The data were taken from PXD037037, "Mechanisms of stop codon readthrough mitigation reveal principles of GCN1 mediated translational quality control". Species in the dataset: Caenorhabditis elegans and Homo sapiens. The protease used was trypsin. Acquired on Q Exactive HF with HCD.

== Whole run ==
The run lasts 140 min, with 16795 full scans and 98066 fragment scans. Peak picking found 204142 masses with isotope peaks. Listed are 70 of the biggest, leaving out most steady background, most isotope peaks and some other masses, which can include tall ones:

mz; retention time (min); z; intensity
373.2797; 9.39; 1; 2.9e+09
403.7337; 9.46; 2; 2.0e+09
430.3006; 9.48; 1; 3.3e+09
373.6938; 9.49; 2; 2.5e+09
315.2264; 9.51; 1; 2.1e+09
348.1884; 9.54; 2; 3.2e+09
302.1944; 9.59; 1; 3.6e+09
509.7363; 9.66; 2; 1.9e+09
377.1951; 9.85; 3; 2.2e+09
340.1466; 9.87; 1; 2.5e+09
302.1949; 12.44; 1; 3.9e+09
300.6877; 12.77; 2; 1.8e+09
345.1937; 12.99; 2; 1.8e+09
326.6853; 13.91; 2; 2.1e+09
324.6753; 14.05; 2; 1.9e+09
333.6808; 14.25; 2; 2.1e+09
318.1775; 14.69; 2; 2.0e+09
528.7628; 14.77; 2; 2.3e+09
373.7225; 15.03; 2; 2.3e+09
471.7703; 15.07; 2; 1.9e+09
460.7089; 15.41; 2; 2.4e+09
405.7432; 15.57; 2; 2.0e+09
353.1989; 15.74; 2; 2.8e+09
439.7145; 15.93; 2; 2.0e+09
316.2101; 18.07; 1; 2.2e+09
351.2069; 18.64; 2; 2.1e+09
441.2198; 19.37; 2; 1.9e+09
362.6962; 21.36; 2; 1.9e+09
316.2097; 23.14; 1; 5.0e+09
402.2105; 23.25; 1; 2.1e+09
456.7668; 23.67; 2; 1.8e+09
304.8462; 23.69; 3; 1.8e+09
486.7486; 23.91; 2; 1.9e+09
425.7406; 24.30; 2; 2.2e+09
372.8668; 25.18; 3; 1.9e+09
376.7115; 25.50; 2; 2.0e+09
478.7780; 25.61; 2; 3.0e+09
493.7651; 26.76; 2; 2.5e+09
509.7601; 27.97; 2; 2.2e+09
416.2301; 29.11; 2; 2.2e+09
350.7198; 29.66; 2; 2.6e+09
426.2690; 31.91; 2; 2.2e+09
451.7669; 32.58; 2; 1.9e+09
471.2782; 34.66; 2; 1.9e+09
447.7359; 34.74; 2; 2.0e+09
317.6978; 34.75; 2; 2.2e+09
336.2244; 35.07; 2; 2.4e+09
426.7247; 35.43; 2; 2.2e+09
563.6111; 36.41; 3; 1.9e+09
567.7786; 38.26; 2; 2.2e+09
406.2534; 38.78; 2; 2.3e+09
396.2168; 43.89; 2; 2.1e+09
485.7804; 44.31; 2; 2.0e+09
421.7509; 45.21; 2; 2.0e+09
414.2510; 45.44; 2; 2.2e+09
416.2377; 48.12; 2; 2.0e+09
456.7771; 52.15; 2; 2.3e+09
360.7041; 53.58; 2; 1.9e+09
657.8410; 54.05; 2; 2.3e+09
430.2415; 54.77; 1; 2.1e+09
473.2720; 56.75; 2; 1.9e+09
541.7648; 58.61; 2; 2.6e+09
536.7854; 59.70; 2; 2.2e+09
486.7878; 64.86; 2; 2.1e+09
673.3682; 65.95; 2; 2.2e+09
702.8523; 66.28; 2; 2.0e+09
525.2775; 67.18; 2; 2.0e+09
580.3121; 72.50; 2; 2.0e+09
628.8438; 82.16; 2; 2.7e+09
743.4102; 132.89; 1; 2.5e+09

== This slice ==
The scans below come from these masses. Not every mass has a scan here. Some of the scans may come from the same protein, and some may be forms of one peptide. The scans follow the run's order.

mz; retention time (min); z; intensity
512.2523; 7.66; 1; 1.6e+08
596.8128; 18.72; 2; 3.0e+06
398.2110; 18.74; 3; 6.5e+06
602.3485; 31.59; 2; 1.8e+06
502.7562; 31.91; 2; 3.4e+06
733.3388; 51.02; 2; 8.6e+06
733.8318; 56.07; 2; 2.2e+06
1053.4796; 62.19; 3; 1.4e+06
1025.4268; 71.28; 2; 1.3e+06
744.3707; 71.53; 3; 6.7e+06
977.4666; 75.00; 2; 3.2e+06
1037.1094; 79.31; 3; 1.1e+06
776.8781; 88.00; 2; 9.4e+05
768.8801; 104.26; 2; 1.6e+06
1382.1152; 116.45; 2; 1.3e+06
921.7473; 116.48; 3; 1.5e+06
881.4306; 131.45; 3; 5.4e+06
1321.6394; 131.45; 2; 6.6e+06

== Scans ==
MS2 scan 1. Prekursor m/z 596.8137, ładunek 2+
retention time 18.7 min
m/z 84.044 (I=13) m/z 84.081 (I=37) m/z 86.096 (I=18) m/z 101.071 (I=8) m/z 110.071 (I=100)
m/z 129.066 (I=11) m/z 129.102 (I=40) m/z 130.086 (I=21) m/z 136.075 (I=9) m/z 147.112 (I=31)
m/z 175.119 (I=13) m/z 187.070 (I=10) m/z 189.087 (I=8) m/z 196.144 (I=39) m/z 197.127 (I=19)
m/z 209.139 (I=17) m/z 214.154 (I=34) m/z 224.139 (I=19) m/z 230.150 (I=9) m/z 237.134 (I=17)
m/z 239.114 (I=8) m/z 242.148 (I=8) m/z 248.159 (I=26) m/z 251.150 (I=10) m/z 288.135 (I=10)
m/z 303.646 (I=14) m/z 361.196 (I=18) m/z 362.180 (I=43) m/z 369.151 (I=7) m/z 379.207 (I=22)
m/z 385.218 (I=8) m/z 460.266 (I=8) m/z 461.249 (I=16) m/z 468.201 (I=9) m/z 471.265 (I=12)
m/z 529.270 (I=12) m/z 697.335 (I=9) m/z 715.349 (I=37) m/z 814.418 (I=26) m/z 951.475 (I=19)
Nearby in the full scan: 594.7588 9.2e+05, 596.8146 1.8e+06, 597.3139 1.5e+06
Possible sequences: {"QIHVWSGHTK": "high"}
From: Pre-mRNA-processing factor 17 (CDC40, O60508, Homo sapiens)
What each peak is: y1 at 147.11; y2 at 248.16; y3 at 385.22; y5 at 529.27; y6 at 715.35; y7 at 814.42; y8 at 951.48; b2 at 242.15; b3 at 379.21; y1-18 at 129.10; y1-17 at 130.09; y2-18 at 230.15; y6-18 at 697.34; b2-18 at 224.14; b3-18 at 361.20; b3-17 at 362.18; b4-18 at 460.27; b4-17 at 461.25; a1 at 101.07; a2 at 214.15; internal HV-28 at 209.14; internal HV at 237.13; internal HT at 239.11; internal IH at 251.15; Q-17 immonium at 84.04; K-17 immonium at 84.08; L/I immonium at 86.10; H immonium at 110.07

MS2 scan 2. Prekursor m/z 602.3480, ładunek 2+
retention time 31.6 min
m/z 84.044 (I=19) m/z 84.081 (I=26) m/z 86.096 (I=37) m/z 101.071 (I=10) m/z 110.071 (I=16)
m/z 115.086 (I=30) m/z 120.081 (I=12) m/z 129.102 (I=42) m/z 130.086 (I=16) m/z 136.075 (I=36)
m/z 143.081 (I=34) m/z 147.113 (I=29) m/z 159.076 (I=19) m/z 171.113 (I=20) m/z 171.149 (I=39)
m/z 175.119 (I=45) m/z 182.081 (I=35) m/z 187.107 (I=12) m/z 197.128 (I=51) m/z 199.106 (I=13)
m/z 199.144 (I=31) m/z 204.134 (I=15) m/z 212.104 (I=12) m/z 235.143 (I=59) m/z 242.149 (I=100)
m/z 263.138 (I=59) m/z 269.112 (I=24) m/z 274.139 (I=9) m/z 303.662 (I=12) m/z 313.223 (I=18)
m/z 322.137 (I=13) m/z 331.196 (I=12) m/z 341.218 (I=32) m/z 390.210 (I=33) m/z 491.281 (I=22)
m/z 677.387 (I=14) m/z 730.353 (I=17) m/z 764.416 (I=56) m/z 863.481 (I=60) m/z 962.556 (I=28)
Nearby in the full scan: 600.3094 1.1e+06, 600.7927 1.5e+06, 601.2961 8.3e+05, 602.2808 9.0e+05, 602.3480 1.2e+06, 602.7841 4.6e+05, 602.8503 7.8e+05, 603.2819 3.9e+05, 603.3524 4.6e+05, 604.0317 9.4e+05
Possible sequences: {"AAVVVSK[Carboxymethyl]SGSLK": "medium"}
From: Nucleolar and coiled-body phosphoprotein 1 (NOLC1, Q14978, Homo sapiens), if the peptide is right
What each peak is: y1 at 147.11; y5 at 491.28; y6 at 677.39; y7 at 764.42; y8 at 863.48; y9 at 962.56; b2 at 143.08; b3 at 242.15; b4 at 341.22; y1-18 at 129.10; y1-17 at 130.09; a2 at 115.09; a4 at 313.22; K-17 immonium at 84.08; L/I immonium at 86.10

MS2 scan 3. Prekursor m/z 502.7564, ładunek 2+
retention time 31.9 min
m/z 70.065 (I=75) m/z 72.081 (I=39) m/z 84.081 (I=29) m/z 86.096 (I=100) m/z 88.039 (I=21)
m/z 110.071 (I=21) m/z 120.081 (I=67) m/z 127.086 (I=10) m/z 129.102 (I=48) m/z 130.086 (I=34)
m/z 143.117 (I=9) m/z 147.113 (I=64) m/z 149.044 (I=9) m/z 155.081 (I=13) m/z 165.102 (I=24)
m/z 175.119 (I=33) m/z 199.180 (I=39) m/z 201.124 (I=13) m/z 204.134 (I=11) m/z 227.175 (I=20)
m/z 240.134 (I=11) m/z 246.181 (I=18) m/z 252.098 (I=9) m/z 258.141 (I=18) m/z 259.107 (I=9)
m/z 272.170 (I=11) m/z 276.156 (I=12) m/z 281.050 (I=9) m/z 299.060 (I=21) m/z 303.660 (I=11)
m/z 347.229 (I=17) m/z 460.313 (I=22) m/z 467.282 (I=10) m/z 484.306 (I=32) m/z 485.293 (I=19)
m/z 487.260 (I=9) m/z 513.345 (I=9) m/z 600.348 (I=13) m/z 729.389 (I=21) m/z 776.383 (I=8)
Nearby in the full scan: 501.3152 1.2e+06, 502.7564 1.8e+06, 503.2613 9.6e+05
Possible sequences: {"DGPM[Oxidation]QITVK": "high"}
From: Proline-rich protein 11 (PRR11, Q96HE9, Homo sapiens)
What each peak is: y1 at 147.11; y2 at 246.18; y3 at 347.23; y4 at 460.31; y1-18 at 129.10; y1-17 at 130.09; b3-18 at 252.10; a1 at 88.04; internal GP-28 at 127.09; internal GP at 155.08; internal TV at 201.12; P immonium at 70.07; V immonium at 72.08; K-17 immonium at 84.08; L/I immonium at 86.10

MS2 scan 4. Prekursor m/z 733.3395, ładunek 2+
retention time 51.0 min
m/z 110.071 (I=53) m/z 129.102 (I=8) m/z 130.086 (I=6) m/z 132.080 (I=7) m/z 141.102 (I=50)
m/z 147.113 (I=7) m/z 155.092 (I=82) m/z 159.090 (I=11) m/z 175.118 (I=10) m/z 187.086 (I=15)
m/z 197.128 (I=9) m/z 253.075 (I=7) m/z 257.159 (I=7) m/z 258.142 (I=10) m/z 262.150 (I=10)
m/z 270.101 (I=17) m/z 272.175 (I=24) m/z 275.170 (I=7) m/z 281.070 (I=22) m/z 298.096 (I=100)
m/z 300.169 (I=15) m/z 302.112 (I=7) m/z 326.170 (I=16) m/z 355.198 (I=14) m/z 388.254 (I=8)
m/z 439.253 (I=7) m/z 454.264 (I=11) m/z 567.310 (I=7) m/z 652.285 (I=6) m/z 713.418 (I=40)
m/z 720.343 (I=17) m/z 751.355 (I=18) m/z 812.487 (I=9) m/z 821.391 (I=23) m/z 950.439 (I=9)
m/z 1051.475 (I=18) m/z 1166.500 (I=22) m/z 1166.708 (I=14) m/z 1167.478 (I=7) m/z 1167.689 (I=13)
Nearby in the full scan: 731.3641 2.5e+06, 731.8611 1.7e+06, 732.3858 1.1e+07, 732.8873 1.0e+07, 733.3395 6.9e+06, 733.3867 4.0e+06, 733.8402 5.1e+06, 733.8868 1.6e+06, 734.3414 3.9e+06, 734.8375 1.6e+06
Possible sequences: {"LWDTETGQC[Carbamidomethyl]ISR": "high"}
From: Pre-mRNA-processing factor 17 (CDC40, O60508, Homo sapiens)
What each peak is: y1 at 175.12; y2 at 262.15; y6 at 720.34; y7 at 821.39; y8 at 950.44; y9 at 1051.48; y10 at 1166.50; b2 at 300.17; a2 at 272.18; W immonium at 159.09

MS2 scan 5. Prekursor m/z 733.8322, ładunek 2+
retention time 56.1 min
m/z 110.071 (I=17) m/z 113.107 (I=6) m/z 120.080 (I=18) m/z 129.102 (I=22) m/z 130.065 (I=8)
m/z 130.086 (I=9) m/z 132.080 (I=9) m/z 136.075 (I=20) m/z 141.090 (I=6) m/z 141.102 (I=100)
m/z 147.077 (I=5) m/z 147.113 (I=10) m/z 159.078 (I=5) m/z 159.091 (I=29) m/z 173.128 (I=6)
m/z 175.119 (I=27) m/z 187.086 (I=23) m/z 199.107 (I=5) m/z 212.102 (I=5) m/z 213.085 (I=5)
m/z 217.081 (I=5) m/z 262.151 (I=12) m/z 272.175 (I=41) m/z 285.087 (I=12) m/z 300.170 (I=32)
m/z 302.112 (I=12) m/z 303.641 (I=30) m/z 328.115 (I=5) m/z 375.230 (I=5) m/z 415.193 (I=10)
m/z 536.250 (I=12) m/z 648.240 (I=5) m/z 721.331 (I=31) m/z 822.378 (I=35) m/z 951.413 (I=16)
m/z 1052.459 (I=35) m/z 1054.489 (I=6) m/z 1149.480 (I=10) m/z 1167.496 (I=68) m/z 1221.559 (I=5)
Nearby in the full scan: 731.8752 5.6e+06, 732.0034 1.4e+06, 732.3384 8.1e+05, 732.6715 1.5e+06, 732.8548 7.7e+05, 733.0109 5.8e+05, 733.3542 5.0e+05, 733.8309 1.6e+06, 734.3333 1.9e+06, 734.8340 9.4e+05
Relative to scan 4, the neutral mass is about 0.99 Da heavier. The peaks in common include that scan's b2, y1 and y2. Shifted by that mass: that scan's y6 to 721.33, y7 to 822.38, y8 to 951.41, y9 to 1052.46, y10 to 1167.50.
Possible sequences: {"LWDTETGQ[Deamidated]C[Carbamidomethyl]ISR": "fairly high"}
From: Pre-mRNA-processing factor 17 (CDC40, O60508, Homo sapiens)
What each peak is: y1 at 175.12; y2 at 262.15; y3 at 375.23; y6 at 721.33; y7 at 822.38; y8 at 951.41; y9 at 1052.46; y10 at 1167.50; b2 at 300.17; b3 at 415.19; y10-18 at 1149.48; a2 at 272.18; internal TG at 159.08; internal DT at 217.08; internal WD at 302.11; W immonium at 159.09

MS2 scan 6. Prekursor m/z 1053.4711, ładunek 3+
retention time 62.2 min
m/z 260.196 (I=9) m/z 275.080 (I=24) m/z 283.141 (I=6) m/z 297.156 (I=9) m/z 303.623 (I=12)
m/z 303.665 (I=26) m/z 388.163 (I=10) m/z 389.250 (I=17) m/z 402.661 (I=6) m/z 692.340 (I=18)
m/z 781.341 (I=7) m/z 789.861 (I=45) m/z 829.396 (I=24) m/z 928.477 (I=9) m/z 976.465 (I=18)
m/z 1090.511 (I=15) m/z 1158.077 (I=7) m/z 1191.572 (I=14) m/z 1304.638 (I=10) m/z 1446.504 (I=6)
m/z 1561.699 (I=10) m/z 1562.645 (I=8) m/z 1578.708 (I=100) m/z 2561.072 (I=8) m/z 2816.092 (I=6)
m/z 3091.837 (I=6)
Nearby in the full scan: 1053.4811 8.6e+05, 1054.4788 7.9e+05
Possible sequences: not identified

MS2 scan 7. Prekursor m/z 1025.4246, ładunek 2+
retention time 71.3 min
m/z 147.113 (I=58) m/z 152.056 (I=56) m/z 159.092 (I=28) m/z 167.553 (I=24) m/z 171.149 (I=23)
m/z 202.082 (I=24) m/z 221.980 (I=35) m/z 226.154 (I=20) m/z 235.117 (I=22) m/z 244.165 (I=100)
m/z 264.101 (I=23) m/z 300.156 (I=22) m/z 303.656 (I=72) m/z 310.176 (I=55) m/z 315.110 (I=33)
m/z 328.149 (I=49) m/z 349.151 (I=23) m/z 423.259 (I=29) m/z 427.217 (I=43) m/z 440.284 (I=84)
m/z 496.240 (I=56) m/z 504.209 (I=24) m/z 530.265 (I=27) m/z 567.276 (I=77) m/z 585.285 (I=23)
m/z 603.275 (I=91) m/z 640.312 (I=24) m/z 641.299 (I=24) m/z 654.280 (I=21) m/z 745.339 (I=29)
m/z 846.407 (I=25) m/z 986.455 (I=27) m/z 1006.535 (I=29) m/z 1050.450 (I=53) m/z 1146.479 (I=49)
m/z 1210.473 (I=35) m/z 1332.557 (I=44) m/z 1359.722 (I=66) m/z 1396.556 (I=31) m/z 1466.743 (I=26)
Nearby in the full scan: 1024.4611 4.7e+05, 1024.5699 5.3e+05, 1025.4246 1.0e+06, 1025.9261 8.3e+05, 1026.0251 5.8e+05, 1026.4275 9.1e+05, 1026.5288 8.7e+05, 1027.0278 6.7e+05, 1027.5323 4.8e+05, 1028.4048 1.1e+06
Possible sequences: {"AAYSNFWC[Carbamidomethyl]GM[Oxidation]TSQGYYK": "high"}
From: Procollagen galactosyltransferase 1 (COLGALT1, Q8NBJ5, Homo sapiens)
What each peak is: y1 at 147.11; y2 at 310.18; y4 at 530.27; y6 at 745.34; y7 at 846.41; y9 at 1050.45; y10 at 1210.47; y11 at 1396.56; b6 at 654.28; y5-17 at 641.30; y9-64 at 986.46; y10-64 at 1146.48; y11-64 at 1332.56; internal SNF at 349.15; W immonium at 159.09

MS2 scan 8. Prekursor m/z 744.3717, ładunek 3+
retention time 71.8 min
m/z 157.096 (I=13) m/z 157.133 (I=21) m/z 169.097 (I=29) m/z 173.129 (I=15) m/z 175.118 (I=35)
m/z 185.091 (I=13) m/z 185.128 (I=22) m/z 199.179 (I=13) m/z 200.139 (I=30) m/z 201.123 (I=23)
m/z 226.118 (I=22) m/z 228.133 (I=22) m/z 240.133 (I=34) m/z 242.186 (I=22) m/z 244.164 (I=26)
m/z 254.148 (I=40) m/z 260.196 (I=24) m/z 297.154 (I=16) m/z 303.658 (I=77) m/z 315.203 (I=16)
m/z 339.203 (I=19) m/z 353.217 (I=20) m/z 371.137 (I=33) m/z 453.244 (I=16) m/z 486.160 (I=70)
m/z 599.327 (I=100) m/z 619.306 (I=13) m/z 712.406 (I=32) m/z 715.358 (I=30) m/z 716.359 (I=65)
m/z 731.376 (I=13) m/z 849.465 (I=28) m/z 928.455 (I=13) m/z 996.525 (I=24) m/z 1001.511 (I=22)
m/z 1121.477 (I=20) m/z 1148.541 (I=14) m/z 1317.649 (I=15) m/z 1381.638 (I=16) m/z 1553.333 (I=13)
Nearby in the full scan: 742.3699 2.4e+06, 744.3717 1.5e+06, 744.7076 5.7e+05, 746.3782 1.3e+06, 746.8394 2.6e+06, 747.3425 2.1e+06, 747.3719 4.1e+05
Possible sequences: {"ALREPYM[Oxidation]DEIFHLPQAQR with an M+1 precursor": "fairly high"}
From: Dol-P-Glc:Glc(2)Man(9)GlcNAc(2)-PP-Dol alpha-1,2-glucosyltransferase (ALG10, Q5BKT4, Homo sapiens) (or a close relative)
What each peak is: y1 at 175.12; y5 at 599.33; y6 at 712.41; y7 at 849.47; y8 at 996.53; b2 at 185.13; b9 at 1121.48; b11 at 1381.64; b4-17 at 453.24; b11-64 at 1317.65; a2 at 157.13; internal PQA at 297.15; internal LPQ at 339.20

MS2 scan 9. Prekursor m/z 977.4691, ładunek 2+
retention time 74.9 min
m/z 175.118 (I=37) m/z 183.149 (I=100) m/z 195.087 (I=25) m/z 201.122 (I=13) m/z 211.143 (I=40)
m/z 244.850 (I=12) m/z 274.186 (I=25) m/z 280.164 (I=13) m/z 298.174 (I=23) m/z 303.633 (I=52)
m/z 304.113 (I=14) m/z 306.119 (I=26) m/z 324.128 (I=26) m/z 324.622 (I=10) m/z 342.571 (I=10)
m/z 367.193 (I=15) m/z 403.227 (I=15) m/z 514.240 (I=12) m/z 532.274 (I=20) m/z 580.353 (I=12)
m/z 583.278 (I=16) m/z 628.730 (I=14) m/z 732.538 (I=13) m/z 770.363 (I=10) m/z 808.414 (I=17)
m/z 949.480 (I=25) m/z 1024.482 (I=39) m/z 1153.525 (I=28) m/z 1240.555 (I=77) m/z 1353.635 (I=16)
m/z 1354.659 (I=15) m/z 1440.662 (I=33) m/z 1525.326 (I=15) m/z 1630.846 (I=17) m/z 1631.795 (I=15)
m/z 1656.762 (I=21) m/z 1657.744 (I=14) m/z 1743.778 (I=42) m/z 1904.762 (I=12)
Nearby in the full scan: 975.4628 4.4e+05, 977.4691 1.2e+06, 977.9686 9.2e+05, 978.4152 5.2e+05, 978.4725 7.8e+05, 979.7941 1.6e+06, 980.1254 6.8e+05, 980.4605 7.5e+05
Possible sequences: {"PLSSESLSESEYIEEVR": "high"}
From: Protein FAM133B (FAM133B, Q5BKY9, Homo sapiens)
What each peak is: y1 at 175.12; y2 at 274.19; y3 at 403.23; y4 at 532.27; y6 at 808.41; y8 at 1024.48; y9 at 1153.53; y10 at 1240.56; y11 at 1353.64; y12 at 1440.66; y14 at 1656.76; y15 at 1743.78; b2 at 211.14; b3 at 298.17; b5 at 514.24; b3-18 at 280.16; b4-18 at 367.19; b6-18 at 583.28; a2 at 183.15; internal LS at 201.12; internal SSE at 304.11

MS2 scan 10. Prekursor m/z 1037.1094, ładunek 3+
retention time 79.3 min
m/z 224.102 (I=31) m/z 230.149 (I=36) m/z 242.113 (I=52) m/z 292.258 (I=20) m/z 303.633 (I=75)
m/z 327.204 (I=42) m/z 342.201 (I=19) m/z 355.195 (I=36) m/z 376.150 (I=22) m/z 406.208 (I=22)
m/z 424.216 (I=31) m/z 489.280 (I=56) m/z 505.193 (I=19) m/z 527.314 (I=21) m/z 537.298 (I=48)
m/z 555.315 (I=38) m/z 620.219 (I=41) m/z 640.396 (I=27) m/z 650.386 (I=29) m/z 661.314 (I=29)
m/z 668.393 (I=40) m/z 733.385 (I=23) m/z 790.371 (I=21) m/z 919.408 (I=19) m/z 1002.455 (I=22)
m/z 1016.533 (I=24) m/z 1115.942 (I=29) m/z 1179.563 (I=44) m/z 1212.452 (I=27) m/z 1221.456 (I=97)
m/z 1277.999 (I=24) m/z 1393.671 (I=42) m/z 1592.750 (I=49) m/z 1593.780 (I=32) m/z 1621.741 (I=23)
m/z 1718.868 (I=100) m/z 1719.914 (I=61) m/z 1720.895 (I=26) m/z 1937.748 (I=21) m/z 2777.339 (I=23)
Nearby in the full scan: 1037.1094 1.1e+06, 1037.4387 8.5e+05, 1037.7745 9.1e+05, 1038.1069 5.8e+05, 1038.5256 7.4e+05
Possible sequences: {"PSGLSLLPDYEDEEEEEEEEEGDGERK": "fairly high"}
From: Zinc finger protein 830 (ZNF830, Q96NB3, Homo sapiens)
What each peak is: y4 at 489.28; y6 at 661.31; y7 at 790.37; y8 at 919.41; y16 at 1937.75; y20^2 at 1221.46; y21^2 at 1278.00; b3 at 242.11; b4 at 355.20; b6 at 555.32; b7 at 668.39; y20-18^2 at 1212.45; b3-18 at 224.10; b5-18 at 424.22; b6-18 at 537.30; b7-18 at 650.39; a4 at 327.20; a6 at 527.31; a7 at 640.40; internal PDY at 376.15; internal PDYE at 505.19; internal PDYED at 620.22

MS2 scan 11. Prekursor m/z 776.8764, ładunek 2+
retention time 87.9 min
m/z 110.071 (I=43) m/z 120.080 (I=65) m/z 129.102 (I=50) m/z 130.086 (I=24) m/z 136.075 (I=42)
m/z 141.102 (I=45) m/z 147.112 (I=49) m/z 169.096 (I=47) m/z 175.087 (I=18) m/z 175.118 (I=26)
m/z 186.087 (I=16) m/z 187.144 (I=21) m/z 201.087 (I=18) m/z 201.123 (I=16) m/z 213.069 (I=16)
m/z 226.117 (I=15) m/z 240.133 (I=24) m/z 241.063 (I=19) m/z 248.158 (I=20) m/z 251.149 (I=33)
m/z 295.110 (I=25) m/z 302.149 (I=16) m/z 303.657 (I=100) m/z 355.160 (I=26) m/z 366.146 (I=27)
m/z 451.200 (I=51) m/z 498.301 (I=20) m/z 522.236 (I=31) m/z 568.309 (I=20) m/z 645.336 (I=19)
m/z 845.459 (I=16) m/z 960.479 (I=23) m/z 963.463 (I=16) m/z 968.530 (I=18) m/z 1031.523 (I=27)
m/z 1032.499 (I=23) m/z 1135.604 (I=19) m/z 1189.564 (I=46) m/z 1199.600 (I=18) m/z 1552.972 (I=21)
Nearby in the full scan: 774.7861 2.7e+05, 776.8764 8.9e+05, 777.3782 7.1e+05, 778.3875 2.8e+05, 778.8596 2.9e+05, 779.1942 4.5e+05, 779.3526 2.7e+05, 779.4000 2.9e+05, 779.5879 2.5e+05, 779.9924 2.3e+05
Possible sequences: {"C[Pyro-carbamidomethyl]PLPAADSLM[Oxidation]HLTK": "medium"}
From: Pre-mRNA-processing factor 17 (CDC40, O60508, Homo sapiens), if the peptide is right
What each peak is: y1 at 147.11; y2 at 248.16; y4 at 498.30; y5 at 645.34; y7 at 845.46; y8 at 960.48; y9 at 1031.52; y11 at 1199.60; b2 at 241.06; b4 at 451.20; b5 at 522.24; y1-18 at 129.10; y1-17 at 130.09; y11-64 at 1135.60; a2 at 213.07; internal PAA at 240.13; internal PAAD at 355.16; H immonium at 110.07

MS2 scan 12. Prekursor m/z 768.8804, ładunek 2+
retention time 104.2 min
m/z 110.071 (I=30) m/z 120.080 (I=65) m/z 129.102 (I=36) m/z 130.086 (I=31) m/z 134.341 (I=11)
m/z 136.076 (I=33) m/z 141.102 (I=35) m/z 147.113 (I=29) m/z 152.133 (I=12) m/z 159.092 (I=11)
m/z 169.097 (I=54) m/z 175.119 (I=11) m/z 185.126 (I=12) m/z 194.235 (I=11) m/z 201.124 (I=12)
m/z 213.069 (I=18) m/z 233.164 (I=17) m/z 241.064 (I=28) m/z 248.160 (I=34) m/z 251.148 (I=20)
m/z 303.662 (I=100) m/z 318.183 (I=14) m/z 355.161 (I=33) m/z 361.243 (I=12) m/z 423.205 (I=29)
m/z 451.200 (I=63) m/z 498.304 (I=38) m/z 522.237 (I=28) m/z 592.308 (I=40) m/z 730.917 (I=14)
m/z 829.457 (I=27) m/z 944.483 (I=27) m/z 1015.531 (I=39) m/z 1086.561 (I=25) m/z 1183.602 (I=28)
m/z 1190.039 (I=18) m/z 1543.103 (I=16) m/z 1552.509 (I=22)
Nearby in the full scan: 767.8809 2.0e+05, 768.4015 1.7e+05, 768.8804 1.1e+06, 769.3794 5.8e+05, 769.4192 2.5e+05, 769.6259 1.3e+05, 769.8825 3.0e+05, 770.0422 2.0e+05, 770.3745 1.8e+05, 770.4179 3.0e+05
Possible sequences: {"C[Pyro-carbamidomethyl]PLPAADSLMHLTK": "medium"}
From: Pre-mRNA-processing factor 17 (CDC40, O60508, Homo sapiens), if the peptide is right
What each peak is: y1 at 147.11; y2 at 248.16; y3 at 361.24; y4 at 498.30; y7 at 829.46; y8 at 944.48; y9 at 1015.53; y10 at 1086.56; y11 at 1183.60; y11^2 at 592.31; b2 at 241.06; b4 at 451.20; b5 at 522.24; y1-18 at 129.10; y1-17 at 130.09; a2 at 213.07; a4 at 423.21; internal PA-28 at 141.10; internal PA at 169.10; internal SL at 201.12; internal HL at 251.15; internal PAAD at 355.16; H immonium at 110.07

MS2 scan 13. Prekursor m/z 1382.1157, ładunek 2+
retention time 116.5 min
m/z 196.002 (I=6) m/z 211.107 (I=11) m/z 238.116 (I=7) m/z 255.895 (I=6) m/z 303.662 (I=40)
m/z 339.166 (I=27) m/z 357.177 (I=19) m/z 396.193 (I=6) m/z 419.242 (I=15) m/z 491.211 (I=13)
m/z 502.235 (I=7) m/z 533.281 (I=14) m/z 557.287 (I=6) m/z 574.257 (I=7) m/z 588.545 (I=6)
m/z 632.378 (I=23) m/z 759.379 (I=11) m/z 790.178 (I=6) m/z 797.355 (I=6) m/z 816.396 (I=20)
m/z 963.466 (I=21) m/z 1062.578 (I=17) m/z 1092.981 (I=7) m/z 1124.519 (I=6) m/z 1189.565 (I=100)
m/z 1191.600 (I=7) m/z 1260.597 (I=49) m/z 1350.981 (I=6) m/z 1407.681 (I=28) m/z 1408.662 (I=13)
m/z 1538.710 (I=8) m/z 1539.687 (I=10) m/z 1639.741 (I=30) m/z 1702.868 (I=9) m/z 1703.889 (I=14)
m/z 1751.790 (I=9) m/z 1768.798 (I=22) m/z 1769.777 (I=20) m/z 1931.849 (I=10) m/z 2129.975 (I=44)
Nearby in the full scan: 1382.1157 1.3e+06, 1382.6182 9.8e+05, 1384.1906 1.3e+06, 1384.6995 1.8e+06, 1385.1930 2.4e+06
Possible sequences: {"EVQYNPTYETMFAPEFGPENPFR": "high"}
From: Pre-mRNA-processing factor 17 (CDC40, O60508, Homo sapiens)
What each peak is: y3 at 419.24; y4 at 533.28; y6 at 759.38; y7 at 816.40; y8 at 963.47; y10 at 1189.57; y11 at 1260.60; y12 at 1407.68; y13 at 1538.71; y14 at 1639.74; y15 at 1768.80; y16 at 1931.85; y18 at 2129.98; b3 at 357.18; y15-17 at 1751.79; b2-18 at 211.11; b3-18 at 339.17; b4-18 at 502.24; internal PTYE at 491.21

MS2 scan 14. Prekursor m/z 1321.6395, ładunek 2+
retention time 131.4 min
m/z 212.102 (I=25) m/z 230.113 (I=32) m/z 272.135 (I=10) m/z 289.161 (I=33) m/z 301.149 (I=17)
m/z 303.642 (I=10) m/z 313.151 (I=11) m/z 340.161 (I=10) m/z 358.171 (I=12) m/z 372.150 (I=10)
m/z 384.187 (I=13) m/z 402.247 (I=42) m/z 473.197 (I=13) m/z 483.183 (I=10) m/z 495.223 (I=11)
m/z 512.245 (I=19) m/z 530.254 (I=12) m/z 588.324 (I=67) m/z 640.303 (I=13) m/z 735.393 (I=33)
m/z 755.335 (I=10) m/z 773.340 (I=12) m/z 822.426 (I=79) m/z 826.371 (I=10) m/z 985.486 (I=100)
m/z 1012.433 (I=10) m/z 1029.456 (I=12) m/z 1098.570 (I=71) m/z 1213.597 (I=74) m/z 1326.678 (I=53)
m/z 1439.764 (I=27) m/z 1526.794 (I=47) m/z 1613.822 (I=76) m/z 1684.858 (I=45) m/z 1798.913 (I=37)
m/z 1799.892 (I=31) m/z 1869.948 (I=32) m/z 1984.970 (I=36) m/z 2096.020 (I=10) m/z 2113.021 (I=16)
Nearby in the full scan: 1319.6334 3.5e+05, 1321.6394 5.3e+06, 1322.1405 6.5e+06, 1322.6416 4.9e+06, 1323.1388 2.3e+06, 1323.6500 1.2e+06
Possible sequences: {"ATGATQQDANASSLLDIYSFWLNR": "high"}
From: a variant or close relative of Nucleolar and coiled-body phosphoprotein 1 (NOLC1, Q14978, Homo sapiens)
What each peak is: y2 at 289.16; y3 at 402.25; y4 at 588.32; y5 at 735.39; y6 at 822.43; y7 at 985.49; y8 at 1098.57; y9 at 1213.60; y10 at 1326.68; y11 at 1439.76; y12 at 1526.79; y13 at 1613.82; y14 at 1684.86; y15 at 1798.91; y16 at 1869.95; y17 at 1984.97; y18 at 2113.02; b3 at 230.11; b4 at 301.15; b6 at 530.25; b8 at 773.34; b11 at 1029.46; y2-17 at 272.14; y18-17 at 2096.02; b3-18 at 212.10; b5-18 at 384.19; b6-18 at 512.25; b7-18 at 640.30; b8-18 at 755.34; b9-18 at 826.37; b11-17 at 1012.43; internal TQQ-18 at 340.16; internal TQQ at 358.17; internal QQD at 372.15; internal TQQD at 473.20

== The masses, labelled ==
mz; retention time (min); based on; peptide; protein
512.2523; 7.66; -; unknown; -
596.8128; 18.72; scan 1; QIHVWSGHTK; CDC40
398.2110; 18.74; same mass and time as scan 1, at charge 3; QIHVWSGHTK; CDC40
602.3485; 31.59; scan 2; AAVVVSK[Carboxymethyl]SGSLK (uncertain); NOLC1, if the peptide is right
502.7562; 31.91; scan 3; DGPM[Oxidation]QITVK; PRR11
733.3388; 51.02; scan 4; LWDTETGQC[Carbamidomethyl]ISR; CDC40
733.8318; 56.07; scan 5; LWDTETGQ[Deamidated]C[Carbamidomethyl]ISR; CDC40
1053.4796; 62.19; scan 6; unknown; -
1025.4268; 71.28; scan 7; AAYSNFWC[Carbamidomethyl]GM[Oxidation]TSQGYYK; COLGALT1
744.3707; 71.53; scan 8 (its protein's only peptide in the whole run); ALREPYM[Oxidation]DEIFHLPQAQR with an M+1 precursor; ALG10 (or a close relative) (rests on one peptide)
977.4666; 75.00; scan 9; PLSSESLSESEYIEEVR; FAM133B
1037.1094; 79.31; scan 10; PSGLSLLPDYEDEEEEEEEEEGDGERK; ZNF830
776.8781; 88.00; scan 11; C[Pyro-carbamidomethyl]PLPAADSLM[Oxidation]HLTK (uncertain); CDC40, if the peptide is right
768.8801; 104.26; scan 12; C[Pyro-carbamidomethyl]PLPAADSLMHLTK (uncertain); CDC40, if the peptide is right
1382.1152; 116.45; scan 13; EVQYNPTYETMFAPEFGPENPFR; CDC40
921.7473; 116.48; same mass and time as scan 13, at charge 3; EVQYNPTYETMFAPEFGPENPFR; CDC40
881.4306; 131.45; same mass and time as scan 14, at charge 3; ATGATQQDANASSLLDIYSFWLNR; a variant or close relative of NOLC1
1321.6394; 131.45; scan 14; ATGATQQDANASSLLDIYSFWLNR; a variant or close relative of NOLC1

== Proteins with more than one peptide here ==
- Scans 1, 4, 5 and 13: 3 peptides of Pre-mRNA-processing factor 17 (CDC40, O60508, Homo sapiens). These scans cover residues 78-100, 280-289 and 358-369 of its 579 residues. Scans 11 and 12 may belong here too.